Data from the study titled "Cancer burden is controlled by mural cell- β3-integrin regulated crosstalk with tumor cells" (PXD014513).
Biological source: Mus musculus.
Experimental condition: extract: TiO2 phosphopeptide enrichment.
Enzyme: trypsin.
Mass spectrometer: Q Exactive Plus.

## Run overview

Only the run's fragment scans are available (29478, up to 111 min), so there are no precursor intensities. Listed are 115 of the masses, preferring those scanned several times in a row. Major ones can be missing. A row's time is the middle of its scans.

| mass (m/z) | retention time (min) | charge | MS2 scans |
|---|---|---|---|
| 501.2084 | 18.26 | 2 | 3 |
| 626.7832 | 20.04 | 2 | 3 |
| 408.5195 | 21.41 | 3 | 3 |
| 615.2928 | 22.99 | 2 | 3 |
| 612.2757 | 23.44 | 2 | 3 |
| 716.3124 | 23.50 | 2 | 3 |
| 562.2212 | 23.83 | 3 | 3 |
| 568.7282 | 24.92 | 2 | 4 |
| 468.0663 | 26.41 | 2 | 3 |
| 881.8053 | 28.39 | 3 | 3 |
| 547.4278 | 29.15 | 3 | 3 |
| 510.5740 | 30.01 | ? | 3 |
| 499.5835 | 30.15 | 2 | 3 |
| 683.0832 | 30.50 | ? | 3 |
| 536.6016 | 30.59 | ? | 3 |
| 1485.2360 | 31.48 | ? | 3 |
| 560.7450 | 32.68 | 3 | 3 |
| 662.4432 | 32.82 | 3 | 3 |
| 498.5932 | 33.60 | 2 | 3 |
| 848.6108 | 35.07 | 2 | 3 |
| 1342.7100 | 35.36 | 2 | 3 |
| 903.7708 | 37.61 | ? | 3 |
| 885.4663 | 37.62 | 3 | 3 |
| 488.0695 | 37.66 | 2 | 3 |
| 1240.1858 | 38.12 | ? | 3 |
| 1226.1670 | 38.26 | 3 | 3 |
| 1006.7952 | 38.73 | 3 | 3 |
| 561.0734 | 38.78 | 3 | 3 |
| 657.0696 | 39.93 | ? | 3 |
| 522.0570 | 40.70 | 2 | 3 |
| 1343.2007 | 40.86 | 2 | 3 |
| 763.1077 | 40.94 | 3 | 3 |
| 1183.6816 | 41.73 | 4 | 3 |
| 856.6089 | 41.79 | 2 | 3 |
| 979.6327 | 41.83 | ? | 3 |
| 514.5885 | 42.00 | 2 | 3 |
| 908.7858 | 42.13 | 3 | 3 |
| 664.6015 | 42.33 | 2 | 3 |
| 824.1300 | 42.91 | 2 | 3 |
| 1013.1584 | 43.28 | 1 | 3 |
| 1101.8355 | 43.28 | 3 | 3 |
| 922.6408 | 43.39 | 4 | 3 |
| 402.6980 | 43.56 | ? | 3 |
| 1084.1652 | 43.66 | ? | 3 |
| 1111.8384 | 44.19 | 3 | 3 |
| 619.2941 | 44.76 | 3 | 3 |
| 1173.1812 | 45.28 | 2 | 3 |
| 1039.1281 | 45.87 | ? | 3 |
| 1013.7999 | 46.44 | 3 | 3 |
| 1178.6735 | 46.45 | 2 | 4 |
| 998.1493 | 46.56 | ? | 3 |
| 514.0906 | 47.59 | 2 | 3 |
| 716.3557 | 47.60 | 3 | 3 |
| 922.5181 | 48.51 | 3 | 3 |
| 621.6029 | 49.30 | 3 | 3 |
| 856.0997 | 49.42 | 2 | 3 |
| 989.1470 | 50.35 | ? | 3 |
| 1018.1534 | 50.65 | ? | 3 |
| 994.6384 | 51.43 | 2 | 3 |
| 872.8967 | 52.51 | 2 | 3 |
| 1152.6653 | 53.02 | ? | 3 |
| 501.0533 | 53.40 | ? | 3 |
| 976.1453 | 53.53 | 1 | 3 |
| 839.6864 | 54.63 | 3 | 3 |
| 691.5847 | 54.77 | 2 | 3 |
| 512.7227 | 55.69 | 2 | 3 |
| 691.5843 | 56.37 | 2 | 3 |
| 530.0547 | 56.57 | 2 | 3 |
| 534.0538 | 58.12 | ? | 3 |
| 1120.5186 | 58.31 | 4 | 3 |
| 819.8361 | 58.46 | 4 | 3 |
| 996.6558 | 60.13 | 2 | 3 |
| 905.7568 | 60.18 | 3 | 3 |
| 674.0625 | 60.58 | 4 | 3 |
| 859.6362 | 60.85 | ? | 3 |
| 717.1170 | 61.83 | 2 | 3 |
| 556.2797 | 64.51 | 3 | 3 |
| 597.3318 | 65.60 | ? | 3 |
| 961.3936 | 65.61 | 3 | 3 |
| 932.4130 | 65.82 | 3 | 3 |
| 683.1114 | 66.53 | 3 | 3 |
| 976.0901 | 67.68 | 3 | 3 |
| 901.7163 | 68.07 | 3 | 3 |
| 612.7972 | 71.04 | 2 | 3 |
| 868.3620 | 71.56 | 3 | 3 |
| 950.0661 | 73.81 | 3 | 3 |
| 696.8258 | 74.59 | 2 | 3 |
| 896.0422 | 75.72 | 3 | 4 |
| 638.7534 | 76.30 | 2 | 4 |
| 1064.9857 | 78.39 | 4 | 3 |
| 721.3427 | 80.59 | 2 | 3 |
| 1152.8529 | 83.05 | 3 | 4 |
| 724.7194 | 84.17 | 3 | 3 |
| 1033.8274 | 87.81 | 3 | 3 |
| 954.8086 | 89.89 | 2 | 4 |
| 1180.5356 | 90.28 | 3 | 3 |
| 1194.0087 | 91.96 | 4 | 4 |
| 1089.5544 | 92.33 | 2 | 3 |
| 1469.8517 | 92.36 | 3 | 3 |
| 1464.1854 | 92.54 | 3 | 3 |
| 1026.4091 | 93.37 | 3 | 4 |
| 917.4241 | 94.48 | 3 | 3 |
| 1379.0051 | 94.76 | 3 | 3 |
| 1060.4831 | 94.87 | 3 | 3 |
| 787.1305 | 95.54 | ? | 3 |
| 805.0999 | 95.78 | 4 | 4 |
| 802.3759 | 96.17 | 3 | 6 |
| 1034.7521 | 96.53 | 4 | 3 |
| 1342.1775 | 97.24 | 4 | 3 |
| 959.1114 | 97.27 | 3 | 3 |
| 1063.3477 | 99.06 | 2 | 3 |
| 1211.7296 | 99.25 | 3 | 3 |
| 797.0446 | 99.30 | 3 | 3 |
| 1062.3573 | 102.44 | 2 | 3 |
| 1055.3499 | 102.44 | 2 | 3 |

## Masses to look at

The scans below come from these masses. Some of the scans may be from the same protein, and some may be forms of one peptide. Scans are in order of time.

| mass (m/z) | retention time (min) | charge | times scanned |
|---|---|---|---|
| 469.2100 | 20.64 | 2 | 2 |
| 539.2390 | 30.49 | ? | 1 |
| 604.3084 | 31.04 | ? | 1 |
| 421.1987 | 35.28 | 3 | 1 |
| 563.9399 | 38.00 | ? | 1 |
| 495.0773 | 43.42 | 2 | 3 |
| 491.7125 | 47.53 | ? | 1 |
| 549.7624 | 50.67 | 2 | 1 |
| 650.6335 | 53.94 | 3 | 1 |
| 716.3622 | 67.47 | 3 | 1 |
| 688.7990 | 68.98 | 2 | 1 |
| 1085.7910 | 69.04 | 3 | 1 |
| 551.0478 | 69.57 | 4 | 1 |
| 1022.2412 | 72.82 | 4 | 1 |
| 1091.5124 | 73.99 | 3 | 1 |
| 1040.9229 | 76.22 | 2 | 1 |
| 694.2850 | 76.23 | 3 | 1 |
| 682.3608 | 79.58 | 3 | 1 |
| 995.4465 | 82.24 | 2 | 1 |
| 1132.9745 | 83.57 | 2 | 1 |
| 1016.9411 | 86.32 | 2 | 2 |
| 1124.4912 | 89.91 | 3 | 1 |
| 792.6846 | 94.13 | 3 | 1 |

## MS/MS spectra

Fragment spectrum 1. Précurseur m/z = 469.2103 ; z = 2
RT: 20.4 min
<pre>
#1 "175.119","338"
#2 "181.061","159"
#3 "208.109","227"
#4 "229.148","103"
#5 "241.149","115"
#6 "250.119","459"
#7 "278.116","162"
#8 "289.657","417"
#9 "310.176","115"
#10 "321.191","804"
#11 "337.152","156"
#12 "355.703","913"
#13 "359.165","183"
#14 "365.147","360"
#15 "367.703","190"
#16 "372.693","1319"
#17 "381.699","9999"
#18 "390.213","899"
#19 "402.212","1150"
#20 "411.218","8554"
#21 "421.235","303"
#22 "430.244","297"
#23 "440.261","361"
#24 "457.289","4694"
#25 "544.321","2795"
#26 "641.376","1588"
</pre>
Matched peaks:
175.119	y1+
229.148	y4++
321.191	y6++
355.703	y7-H3PO4++
440.261	y4-NH3+
457.289	y4+
544.321	y5+
641.376	y6+
Best hit: (ac)-SS(ph)PSPGKR (fairly confident)

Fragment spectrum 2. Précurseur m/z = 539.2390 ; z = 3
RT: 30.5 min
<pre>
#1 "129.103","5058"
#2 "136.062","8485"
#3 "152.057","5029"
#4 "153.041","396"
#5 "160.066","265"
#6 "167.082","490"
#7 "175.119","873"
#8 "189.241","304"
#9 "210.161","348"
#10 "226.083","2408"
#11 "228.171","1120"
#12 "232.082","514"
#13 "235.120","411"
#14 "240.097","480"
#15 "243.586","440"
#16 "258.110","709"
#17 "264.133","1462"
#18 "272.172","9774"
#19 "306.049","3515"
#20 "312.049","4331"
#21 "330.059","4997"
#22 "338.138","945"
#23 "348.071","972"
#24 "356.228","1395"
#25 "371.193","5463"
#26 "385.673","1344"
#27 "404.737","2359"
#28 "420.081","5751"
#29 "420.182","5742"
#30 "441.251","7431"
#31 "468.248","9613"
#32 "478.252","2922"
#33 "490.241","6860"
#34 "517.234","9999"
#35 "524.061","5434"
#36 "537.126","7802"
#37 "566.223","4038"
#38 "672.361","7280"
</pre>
Matched peaks:
175.119	y1+
210.161	b2-H2O+
228.171	b2+
272.172	y2+
356.228	b3+
385.673	y6++
420.182	y7-H3PO4++
468.248	b4-NH3+
478.252	y4-H3PO4+
517.234	y9-H3PO4++
566.223	y9++
672.361	y6-H3PO4+
Best hit: VKQEPPS(ph)PPHS(ph)PR (confident)

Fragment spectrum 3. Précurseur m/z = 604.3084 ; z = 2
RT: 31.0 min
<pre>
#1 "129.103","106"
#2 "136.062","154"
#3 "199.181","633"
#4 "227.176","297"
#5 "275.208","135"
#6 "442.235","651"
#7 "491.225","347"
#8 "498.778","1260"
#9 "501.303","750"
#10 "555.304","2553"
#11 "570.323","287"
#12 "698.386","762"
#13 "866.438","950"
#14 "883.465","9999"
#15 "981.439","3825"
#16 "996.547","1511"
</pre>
Matched peaks:
129.103	y1-H2O+
199.181	a2+
227.176	b2+
275.208	y2+
442.235	y8-H3PO4++
491.225	y8++
498.778	y9-H3PO4++
501.303	y4+
570.323	y5-H3PO4+
698.386	y6-H3PO4+
883.465	y8-H3PO4+
981.439	y8+
996.547	y9-H3PO4+
Best hit: ILGQQS(ph)PEKK (confident)

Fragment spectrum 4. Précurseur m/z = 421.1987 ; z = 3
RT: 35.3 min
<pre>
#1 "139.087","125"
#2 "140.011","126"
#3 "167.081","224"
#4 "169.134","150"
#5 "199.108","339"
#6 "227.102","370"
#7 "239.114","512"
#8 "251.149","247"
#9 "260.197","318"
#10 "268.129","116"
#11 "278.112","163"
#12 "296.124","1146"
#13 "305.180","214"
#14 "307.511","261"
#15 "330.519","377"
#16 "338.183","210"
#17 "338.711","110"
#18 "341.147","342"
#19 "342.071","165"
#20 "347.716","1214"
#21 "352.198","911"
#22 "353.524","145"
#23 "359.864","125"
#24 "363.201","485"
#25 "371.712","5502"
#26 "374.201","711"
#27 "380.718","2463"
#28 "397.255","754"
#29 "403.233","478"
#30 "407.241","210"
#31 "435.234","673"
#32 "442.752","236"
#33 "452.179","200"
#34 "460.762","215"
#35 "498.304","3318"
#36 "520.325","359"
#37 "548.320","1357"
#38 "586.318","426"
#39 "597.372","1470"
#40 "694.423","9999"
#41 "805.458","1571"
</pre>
Matched peaks:
199.108	int. PE-CO
227.102	int. PE
239.114	int. TH
251.149	int. HL
260.197	y2+
307.511	y8+++
338.183	int. VTH
338.711	y6-H2O++
341.147	b4-H3PO4+
342.071	b3+
347.716	y6++
352.198	int. THL
397.255	y3+
403.233	y7-H2O++
435.234	int. PVTH
460.762	y8++
498.304	y4+
548.320	int. PVTHL
597.372	y5+
694.423	y6+
805.458	y7-H2O+
Best hit: SSS(ph)PEPVTHLK (tentative); SS(ph)SPEPVTHLK (doubtful); S(ph)SSPEPVTHLK (doubtful)
The fragments leave the site open.

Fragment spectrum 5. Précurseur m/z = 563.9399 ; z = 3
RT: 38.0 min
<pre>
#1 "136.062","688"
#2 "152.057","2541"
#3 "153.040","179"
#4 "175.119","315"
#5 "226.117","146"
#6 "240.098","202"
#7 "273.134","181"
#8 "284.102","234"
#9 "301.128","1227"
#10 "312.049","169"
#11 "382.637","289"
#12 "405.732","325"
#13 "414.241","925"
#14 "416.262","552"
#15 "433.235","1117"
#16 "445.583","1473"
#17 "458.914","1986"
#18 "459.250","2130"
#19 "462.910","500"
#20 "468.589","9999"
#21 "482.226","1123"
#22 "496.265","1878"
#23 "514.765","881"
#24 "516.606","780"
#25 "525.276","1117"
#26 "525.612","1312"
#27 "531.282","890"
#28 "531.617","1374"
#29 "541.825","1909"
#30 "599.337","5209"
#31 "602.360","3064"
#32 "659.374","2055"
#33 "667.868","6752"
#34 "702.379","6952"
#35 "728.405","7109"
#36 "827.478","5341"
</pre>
Matched peaks:
175.119	y1+
226.117	int. PQ
382.637	b6++
414.241	y7++
416.262	y3+
445.583	y11+++
531.282	p-H3PO4+++
531.617	p-H3PO4+++ iso1
541.825	y9++
599.337	y10++
602.360	y5+
667.868	y11++
702.379	y12-H3PO4++
827.478	y7+
Best hit: STS(ph)HDRVPQSVQIR (leaning); S(ph)TSHDRVPQSVQIR (doubtful)
The fragments leave the site open.

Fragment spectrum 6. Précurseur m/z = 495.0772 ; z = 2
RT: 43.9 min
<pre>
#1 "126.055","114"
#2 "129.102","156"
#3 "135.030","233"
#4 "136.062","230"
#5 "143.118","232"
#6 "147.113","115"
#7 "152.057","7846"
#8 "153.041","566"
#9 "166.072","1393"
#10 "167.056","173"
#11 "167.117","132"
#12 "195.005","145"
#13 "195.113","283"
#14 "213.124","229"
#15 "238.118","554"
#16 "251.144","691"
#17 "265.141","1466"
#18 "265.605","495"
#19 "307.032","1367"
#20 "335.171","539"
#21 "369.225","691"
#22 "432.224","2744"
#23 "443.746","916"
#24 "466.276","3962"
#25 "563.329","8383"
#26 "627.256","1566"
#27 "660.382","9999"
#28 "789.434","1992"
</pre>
Matched peaks: no ion series assigned
Best hit: unassigned

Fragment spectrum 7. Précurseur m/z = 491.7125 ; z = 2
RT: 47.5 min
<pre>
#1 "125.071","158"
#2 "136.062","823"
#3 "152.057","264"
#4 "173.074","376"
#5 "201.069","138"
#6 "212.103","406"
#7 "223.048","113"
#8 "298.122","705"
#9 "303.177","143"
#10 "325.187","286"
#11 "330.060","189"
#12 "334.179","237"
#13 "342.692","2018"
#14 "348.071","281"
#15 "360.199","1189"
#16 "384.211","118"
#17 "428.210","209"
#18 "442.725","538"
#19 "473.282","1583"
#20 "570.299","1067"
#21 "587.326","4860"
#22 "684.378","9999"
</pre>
Matched peaks:
201.069	b2-H3PO4+
212.103	int. PN
298.122	b3-H3PO4+
303.177	y3+
325.187	int. PNL
334.179	y7-NH3++
342.692	y7++
360.199	y4+
442.725	p-H3PO4++
473.282	y5+
570.299	y6-NH3+
587.326	y6+
684.378	y7+
Best hit: S(ph)MPNLGAGR (confident)

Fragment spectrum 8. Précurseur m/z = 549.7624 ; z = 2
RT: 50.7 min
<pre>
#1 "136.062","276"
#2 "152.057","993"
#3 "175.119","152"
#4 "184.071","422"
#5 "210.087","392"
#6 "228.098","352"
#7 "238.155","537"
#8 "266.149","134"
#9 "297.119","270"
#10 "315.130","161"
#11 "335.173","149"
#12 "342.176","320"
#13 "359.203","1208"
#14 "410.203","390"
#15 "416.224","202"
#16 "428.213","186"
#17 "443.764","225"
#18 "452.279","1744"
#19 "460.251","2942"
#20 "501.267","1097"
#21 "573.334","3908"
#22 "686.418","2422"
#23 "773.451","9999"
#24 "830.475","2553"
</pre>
Matched peaks:
175.119	y1+
228.098	b3-H3PO4+
315.130	b4-H3PO4+
342.176	y3-NH3+
359.203	y3+
428.213	b5-H3PO4+
460.251	y4+
573.334	y5+
686.418	y6+
773.451	y7+
830.475	y8+
Best hit: S(ph)TGSLLTPSR (fairly confident); ST(ph)GSLLTPSR (doubtful)
The fragments leave the site open.

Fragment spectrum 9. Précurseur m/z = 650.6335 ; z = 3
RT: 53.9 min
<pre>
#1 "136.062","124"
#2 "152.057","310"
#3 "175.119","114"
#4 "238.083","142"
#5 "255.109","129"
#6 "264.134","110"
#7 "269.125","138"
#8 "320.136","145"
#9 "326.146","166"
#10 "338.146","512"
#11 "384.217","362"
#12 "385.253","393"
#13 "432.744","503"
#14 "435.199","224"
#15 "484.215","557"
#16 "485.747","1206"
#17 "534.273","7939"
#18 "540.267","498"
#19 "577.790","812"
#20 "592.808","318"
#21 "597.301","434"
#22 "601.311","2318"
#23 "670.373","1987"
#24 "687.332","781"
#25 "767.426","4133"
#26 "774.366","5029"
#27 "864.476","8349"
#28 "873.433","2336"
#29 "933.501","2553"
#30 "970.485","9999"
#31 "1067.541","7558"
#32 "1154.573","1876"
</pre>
Matched peaks:
175.119	y1+
484.215	b6-H3PO4+
485.747	y8++
534.273	y9++
540.267	y4+
577.790	y10++
597.301	b7-H3PO4+
687.332	y5+
774.366	y6+
873.433	y7+
970.485	y8+
1067.541	y9+
1154.573	y10+
Best hit: S(ph)ASQGALTSPPVSFNNHR (tentative); SAS(ph)QGALTSPPVSFNNHR (tentative)
The fragments leave the site open.

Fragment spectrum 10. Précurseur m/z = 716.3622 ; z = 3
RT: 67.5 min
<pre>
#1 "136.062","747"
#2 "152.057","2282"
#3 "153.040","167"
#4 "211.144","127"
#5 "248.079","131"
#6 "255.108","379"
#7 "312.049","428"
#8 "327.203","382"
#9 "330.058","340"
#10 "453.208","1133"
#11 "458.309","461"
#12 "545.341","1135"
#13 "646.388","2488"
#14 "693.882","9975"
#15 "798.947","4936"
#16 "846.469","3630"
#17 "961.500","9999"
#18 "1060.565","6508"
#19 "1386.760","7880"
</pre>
Matched peaks:
211.144	int. PL
255.108	b4-H3PO4+
327.203	int. PTK
453.208	b6-H3PO4+
458.309	y4+
545.341	y5+
646.388	y6+
693.882	y13++
798.947	y15++
846.469	y8+
961.500	y9+
1060.565	y10+
1386.760	y13+
Best hit: GAGS(ph)PTPLPTKVDEATSGLIR (leaning); GAGSPT(ph)PLPTKVDEATSGLIR (doubtful)
The fragments leave the site open.

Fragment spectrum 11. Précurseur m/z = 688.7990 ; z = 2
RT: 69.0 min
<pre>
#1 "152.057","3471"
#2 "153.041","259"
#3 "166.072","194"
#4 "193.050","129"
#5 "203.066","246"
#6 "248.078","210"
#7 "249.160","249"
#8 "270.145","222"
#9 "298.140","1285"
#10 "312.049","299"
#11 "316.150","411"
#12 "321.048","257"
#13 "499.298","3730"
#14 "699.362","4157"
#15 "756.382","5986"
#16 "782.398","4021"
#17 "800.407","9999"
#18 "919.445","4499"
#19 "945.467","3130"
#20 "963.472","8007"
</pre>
Matched peaks:
203.066	b2+
298.140	b3-H2O+
316.150	b3+
499.298	y4+
699.362	y6-H3PO4+
800.407	y7-H3PO4+
963.472	y8-H3PO4+
Best hit: DSLYTS(ph)MPNLR (fairly confident)

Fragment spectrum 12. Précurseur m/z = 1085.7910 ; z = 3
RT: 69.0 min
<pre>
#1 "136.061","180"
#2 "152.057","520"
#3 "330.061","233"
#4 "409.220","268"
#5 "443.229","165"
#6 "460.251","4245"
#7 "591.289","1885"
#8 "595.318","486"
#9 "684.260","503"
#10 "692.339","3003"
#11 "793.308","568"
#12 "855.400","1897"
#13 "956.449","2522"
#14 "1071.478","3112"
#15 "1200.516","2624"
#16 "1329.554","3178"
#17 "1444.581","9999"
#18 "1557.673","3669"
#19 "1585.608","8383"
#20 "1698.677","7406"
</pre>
Matched peaks:
409.220	b4+
443.229	y4-NH3+
460.251	y4+
591.289	y5+
595.318	b6+
684.260	b12-H2O++
692.339	y6+
793.308	b14++
855.400	y7+
956.449	y8+
1071.478	y9+
1200.516	y10+
1329.554	y11+
1444.581	y12+
1557.673	y13+
1585.608	b14+
1698.677	b15+
Best hit: THAVSVSETDDY(ph)AEIIDEEDTYTMPSTR (tentative); THAVSVS(ph)ETDDYAEIIDEEDTYTMPSTR (doubtful); THAVSVSET(ph)DDYAEIIDEEDTYTMPSTR (doubtful)
The fragments leave the site open.

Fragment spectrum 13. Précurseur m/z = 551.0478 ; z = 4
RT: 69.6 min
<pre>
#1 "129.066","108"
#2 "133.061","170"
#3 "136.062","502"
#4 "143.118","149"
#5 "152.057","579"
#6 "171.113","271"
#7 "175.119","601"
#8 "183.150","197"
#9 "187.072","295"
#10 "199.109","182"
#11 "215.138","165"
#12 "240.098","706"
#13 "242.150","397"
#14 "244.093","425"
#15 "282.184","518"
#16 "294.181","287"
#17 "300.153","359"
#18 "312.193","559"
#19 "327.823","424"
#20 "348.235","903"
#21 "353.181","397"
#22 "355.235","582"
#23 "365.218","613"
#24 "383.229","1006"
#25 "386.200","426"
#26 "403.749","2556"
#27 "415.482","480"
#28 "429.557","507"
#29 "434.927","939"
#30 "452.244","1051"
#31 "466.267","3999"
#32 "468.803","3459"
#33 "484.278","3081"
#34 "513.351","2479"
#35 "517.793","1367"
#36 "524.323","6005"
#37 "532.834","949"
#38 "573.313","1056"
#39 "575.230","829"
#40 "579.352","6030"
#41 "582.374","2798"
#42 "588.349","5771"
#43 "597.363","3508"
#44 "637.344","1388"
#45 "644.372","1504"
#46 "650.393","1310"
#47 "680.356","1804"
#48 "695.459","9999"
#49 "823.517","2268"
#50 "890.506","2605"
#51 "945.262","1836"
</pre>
Matched peaks:
171.113	a2+
175.119	y1+
187.072	int. AD
199.109	b2+
215.138	int. TI
242.150	int. QL
244.093	int. DQ
282.184	int. PLA
294.181	b3-H2O+
312.193	b3+
348.235	y6-H3PO4++
355.235	a4+
365.218	b4-H2O+
383.229	b4+
452.244	y7-H2O++
466.267	b5-H2O+
468.803	y8-H3PO4++
484.278	b5+
513.351	y4+
517.793	y8++
532.834	y9-H3PO4++
573.313	y14+++
579.352	b6-H2O+
582.374	y5-H3PO4+
597.363	b6+
637.344	y10-NH3++
650.393	b7-H2O+
680.356	y5+
695.459	y6-H3PO4+
823.517	y7-H3PO4+
Best hit: TPLATIADQQQLQLS(ph)PLKR (confident)

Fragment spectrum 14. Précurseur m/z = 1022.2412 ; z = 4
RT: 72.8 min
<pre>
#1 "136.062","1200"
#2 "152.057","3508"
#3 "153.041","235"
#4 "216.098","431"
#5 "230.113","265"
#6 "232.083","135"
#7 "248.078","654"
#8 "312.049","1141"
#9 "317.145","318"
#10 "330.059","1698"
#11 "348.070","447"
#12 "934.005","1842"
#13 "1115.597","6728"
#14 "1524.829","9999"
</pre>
Matched peaks:
216.098	b2+
230.113	int. TQ
317.145	b3+
1115.597	y9+
1524.829	y13+
Best hit: TNTSSVTTTITQATATANTANTENS(ph)PQALHNSQFLLTR (doubtful); TNTS(ph)SVTTTITQATATANTANTENSPQALHNSQFLLTR (doubtful); TNTSS(ph)VTTTITQATATANTANTENSPQALHNSQFLLTR (doubtful)
The fragments leave the site open.

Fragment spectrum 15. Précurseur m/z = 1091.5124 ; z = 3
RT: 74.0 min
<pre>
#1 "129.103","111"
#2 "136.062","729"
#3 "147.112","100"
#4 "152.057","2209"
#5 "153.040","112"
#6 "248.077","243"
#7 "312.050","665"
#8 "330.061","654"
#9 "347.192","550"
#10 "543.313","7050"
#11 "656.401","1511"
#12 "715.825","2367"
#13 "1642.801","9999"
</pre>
Matched peaks:
129.103	y1-H2O+
147.112	y1+
347.192	y3+
543.313	y5+
656.401	y6+
715.825	b12++
1642.801	b14+
Best hit: TTEELDRVDQNELVSASES(ph)QTGFLPVAEK (doubtful); TTEELDRVDQNELVSAS(ph)ESQTGFLPVAEK (doubtful); TTEELDRVDQNELVS(ph)ASESQTGFLPVAEK (doubtful); TTEELDRVDQNELVSASESQT(ph)GFLPVAEK (doubtful)
The fragments leave the site open.

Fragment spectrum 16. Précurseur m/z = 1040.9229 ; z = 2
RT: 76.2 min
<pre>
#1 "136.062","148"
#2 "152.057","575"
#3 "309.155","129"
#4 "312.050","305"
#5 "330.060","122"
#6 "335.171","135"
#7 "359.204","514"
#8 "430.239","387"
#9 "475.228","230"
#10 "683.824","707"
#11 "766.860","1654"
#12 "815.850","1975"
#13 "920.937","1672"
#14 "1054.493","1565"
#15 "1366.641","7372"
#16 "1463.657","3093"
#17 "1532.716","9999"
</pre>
Matched peaks:
359.204	y3+
430.239	y4+
683.824	y13++
766.860	y15-H3PO4++
815.850	y15++
1054.493	y9+
1366.641	y13+
1532.716	y15-H3PO4+
Best hit: TT(ph)PAPS(ph)PGSANESFFAPSR (leaning); T(ph)TPAPS(ph)PGSANESFFAPSR (doubtful)
The fragments leave the site open.

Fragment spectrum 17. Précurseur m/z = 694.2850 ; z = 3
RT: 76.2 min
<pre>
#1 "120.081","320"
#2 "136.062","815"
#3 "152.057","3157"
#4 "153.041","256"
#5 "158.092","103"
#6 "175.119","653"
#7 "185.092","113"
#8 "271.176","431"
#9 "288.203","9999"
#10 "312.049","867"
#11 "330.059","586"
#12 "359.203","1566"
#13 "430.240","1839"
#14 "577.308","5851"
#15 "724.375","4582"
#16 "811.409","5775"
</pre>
Matched peaks:
120.081	imm. F
158.092	y1-NH3+
175.119	y1+
185.092	b2-H3PO4+
359.203	y3+
430.240	y4+
577.308	y5+
724.375	y6+
811.409	y7+
Best hit: TT(ph)PAPS(ph)PGSANESFFAPSR (tentative); TTPAPS(ph)PGS(ph)ANESFFAPSR (doubtful); TT(ph)PAPSPGS(ph)ANESFFAPSR (doubtful); T(ph)TPAPS(ph)PGSANESFFAPSR (doubtful)
The fragments leave the site open.

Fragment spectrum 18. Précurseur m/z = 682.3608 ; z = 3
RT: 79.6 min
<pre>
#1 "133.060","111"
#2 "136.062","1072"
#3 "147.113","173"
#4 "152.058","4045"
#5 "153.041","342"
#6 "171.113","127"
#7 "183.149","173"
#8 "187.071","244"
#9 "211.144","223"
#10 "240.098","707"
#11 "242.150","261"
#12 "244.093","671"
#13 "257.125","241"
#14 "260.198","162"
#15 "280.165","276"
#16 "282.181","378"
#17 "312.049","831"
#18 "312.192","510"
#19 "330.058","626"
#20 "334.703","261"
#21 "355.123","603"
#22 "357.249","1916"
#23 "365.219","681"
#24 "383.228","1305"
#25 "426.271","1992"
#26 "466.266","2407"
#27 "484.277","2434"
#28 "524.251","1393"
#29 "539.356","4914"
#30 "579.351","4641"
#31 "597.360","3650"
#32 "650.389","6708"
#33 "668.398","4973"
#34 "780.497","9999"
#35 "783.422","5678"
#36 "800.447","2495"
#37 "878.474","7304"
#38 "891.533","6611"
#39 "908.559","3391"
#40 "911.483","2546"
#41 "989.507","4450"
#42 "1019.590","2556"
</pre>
Relative to scan 13, this peptide measures about 156.10 Da lighter. Recurring here: that scan's b3+, b4+, b5+ and b6+. Shifted by that mass: that scan's y4+ to 357.249 (y3+ here), y5+ to 524.251 (y4+ here).
Matched peaks:
147.113	y1+
171.113	a2+
183.149	int. PL-CO
187.071	int. AD
211.144	int. PL
242.150	int. QL
244.093	int. DQ
257.125	int. QQ
260.198	y2+
282.181	int. PLA
312.192	b3+
357.249	y3+
365.219	b4-H2O+
383.228	b4+
426.271	y4-H3PO4+
466.266	b5-H2O+
484.277	b5+
524.251	y4+
539.356	y5-H3PO4+
579.351	b6-H2O+
597.360	b6+
650.389	b7-H2O+
668.398	b7+
780.497	y7-H3PO4+
783.422	b8+
878.474	y7+
908.559	y8-H3PO4+
911.483	b9+
989.507	y8-NH3+
Best hit: TPLATIADQQQLQLS(ph)PLK (confident)

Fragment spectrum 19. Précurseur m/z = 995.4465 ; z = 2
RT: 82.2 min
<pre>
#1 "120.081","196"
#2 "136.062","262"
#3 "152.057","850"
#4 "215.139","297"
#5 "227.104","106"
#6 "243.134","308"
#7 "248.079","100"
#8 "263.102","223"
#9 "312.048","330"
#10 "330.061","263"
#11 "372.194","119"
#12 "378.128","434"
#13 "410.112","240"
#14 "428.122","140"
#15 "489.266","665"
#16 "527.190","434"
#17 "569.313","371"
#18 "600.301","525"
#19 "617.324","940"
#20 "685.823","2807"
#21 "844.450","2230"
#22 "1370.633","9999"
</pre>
Matched peaks:
120.081	imm. F
215.139	a2+
243.134	b2+
263.102	int. FD
372.194	b3-H2O+
378.128	int. FDD
410.112	int. PS(ph)Y-H2O
428.122	int. PS(ph)Y
489.266	y4+
527.190	int. PS(ph)YV
600.301	y5-NH3+
617.324	y5+
685.823	y11++
844.450	y7+
1370.633	y11+
Best hit: ELFDDPS(ph)YVNIQNLDK (tentative); ELFDDPSY(ph)VNIQNLDK (tentative)
The fragments leave the site open.

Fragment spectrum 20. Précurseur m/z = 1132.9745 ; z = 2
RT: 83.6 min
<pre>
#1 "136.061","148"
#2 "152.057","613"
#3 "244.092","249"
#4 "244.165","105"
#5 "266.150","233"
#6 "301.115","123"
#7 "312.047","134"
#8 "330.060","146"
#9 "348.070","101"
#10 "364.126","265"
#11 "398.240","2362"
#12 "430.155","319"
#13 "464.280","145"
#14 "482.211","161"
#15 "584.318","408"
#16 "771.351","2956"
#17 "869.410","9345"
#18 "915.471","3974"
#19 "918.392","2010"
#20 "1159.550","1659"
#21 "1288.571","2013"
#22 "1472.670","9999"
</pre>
Matched peaks:
244.092	b2+
244.165	y2+
301.115	b3+
364.126	int. PVS(ph)
398.240	y4+
430.155	b4+
584.318	y5+
771.351	y14-H3PO4++
869.410	y16-H3PO4++
915.471	y8+
918.392	y16++
1159.550	y10+
1288.571	y11+
1472.670	y13+
Best hit: DQGEPVS(ph)PSEDEPFSWPGPK (confident)

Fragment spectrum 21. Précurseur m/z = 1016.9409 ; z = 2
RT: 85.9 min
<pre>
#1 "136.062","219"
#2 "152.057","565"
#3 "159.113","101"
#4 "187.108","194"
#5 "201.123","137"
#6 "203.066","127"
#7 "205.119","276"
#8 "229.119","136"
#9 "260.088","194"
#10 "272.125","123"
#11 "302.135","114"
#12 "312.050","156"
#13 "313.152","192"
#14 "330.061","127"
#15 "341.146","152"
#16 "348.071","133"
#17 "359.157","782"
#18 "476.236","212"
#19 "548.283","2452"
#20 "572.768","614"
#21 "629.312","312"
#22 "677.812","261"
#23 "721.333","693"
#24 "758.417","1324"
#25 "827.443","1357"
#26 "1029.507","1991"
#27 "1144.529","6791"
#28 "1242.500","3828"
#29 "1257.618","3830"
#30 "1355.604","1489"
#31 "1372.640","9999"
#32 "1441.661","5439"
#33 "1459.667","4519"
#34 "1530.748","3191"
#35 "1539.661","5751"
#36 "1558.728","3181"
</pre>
Matched peaks:
187.108	y2-H2O+
201.123	a2+
203.066	int. SD
205.119	y2+
229.119	b2+
260.088	int. GDS
272.125	int. VGD
302.135	y3-H2O+
359.157	y4-H2O+
476.236	y5+
548.283	b4+
572.768	b10-H3PO4++
629.312	b11-H3PO4++
758.417	b6+
827.443	b7-H3PO4+
1029.507	b9-H3PO4+
1144.529	b10-H3PO4+
1242.500	b10+
1257.618	b11-H3PO4+
1372.640	b12-H3PO4+
1459.667	b13-H3PO4+
1558.728	b14-H3PO4+
Best hit: DLYRPLS(ph)SDDLDSVGDSV (leaning); DLYRPLSS(ph)DDLDSVGDSV (doubtful)
The fragments leave the site open.

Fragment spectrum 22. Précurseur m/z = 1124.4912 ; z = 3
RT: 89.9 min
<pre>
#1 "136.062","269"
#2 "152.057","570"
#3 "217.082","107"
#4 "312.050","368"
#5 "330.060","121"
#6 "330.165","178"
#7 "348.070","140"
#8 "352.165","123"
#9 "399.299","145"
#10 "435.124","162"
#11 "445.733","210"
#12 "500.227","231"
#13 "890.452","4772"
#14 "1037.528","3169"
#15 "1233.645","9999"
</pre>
Matched peaks:
217.082	b2+
330.165	b3+
445.733	y8++
890.452	y8+
1037.528	y9+
1233.645	y11+
Best hit: SELVS(ph)EGRPVETDSES(ph)EFPVFPTTLTSDR (doubtful); SELVS(ph)EGRPVETDS(ph)ESEFPVFPTTLTSDR (doubtful); SELVSEGRPVETDS(ph)ES(ph)EFPVFPTTLTSDR (doubtful); SELVS(ph)EGRPVET(ph)DSESEFPVFPTTLTSDR (doubtful)
The fragments leave the site open.

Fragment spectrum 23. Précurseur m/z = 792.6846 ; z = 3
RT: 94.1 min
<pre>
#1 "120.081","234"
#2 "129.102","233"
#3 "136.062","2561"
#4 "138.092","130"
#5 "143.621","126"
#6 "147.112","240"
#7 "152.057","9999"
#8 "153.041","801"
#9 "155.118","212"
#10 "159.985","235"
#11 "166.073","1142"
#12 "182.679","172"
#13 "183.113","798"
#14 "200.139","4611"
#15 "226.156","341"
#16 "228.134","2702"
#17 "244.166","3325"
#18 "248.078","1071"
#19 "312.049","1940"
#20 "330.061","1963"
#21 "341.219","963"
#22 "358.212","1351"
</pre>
Matched peaks:
120.081	imm. F
129.102	y1-H2O+
147.112	y1+
200.139	a2+
226.156	y2-H2O+
228.134	b2+
244.166	y2+
341.219	b3+
358.212	y3+
Best hit: NLIDSMDQEAFHGFS(ph)FVNPK (leaning); NLIDS(ph)MDQEAFHGFSFVNPK (doubtful)
The fragments leave the site open.

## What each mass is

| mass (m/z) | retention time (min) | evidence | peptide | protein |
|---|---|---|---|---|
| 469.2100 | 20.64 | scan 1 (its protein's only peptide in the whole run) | (ac)-SS(ph)PSPGKR | Ube2h (rests on one peptide) |
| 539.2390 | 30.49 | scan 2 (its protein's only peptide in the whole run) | VKQEPPS(ph)PPHS(ph)PR | Hsf1 (rests on one peptide) |
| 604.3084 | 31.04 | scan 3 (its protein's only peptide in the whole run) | ILGQQS(ph)PEKK | Arid4a (rests on one peptide) |
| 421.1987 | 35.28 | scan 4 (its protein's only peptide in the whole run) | SSS(ph)PEPVTHLK (site uncertain) | Arhgap1 (rests on one peptide) |
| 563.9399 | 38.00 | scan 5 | STS(ph)HDRVPQSVQIR (site uncertain) | Arhgap21 |
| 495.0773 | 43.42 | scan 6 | no label | - |
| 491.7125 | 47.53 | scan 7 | S(ph)MPNLGAGR | Adgrl2 |
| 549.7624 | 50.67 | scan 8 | S(ph)TGSLLTPSR (site uncertain) | Arhgap21 |
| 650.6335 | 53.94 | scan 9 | S(ph)ASQGALTSPPVSFNNHR (site uncertain) | Arhgap21 |
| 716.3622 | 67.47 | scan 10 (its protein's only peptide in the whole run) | GAGS(ph)PTPLPTKVDEATSGLIR (site uncertain) | Bicra (rests on one peptide) |
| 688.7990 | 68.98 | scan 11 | DSLYTS(ph)MPNLR | Adgrl2 |
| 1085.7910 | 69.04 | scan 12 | THAVSVSETDDY(ph)AEIIDEEDTYTMPSTR (site uncertain) | Ptk2 |
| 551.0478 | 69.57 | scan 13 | TPLATIADQQQLQLS(ph)PLKR | Rrm2 |
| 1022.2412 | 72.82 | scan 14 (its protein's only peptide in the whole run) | TNTSSVTTTITQATATANTANTENS(ph)PQALHNSQFLLTR (only a guess) | Kcmf1, if the peptide is right (rests on one peptide) |
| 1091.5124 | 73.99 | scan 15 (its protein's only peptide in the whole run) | TTEELDRVDQNELVSASES(ph)QTGFLPVAEK (only a guess) | Slc7a1, if the peptide is right (rests on one peptide) |
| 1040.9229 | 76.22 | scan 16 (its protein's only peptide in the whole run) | TT(ph)PAPS(ph)PGSANESFFAPSR (site uncertain) | Mid1ip1 (rests on one peptide) |
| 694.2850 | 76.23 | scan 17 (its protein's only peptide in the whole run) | TT(ph)PAPS(ph)PGSANESFFAPSR (site uncertain) | Mid1ip1 (rests on one peptide) |
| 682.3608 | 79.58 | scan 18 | TPLATIADQQQLQLS(ph)PLK | Rrm2 |
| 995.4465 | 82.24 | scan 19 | ELFDDPS(ph)YVNIQNLDK (site uncertain) | Shc1 |
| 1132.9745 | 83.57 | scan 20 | DQGEPVS(ph)PSEDEPFSWPGPK | Arhgap21 |
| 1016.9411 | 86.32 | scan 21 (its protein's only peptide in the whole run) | DLYRPLS(ph)SDDLDSVGDSV (site uncertain) | Dclk1 (rests on one peptide) |
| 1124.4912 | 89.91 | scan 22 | SELVS(ph)EGRPVETDSES(ph)EFPVFPTTLTSDR (only a guess) | Arhgap21, if the peptide is right |
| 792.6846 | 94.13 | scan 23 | NLIDSMDQEAFHGFS(ph)FVNPK (site uncertain) | Prkcd |

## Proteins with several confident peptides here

- Scans 5, 8, 9 and 20: 4 peptides of Rho GTPase-activating protein 21 (Arhgap21, Q6DFV3). These scans cover residues 36-55, 436-449, 470-487 and 1729-1738 of its 1945 residues. Scan 22 may belong here too.
- Scans 7 and 11: 2 peptides of Adhesion G protein-coupled receptor L2 (Adgrl2, Q8JZZ7). These scans cover residues 1397-1407 and 1437-1445 of its 1487 residues.
- Scans 13 and 18: 2 peptides of Ribonucleoside-diphosphate reductase subunit M2 (Rrm2, P11157). These scans cover residues 6-24 of its 390 residues.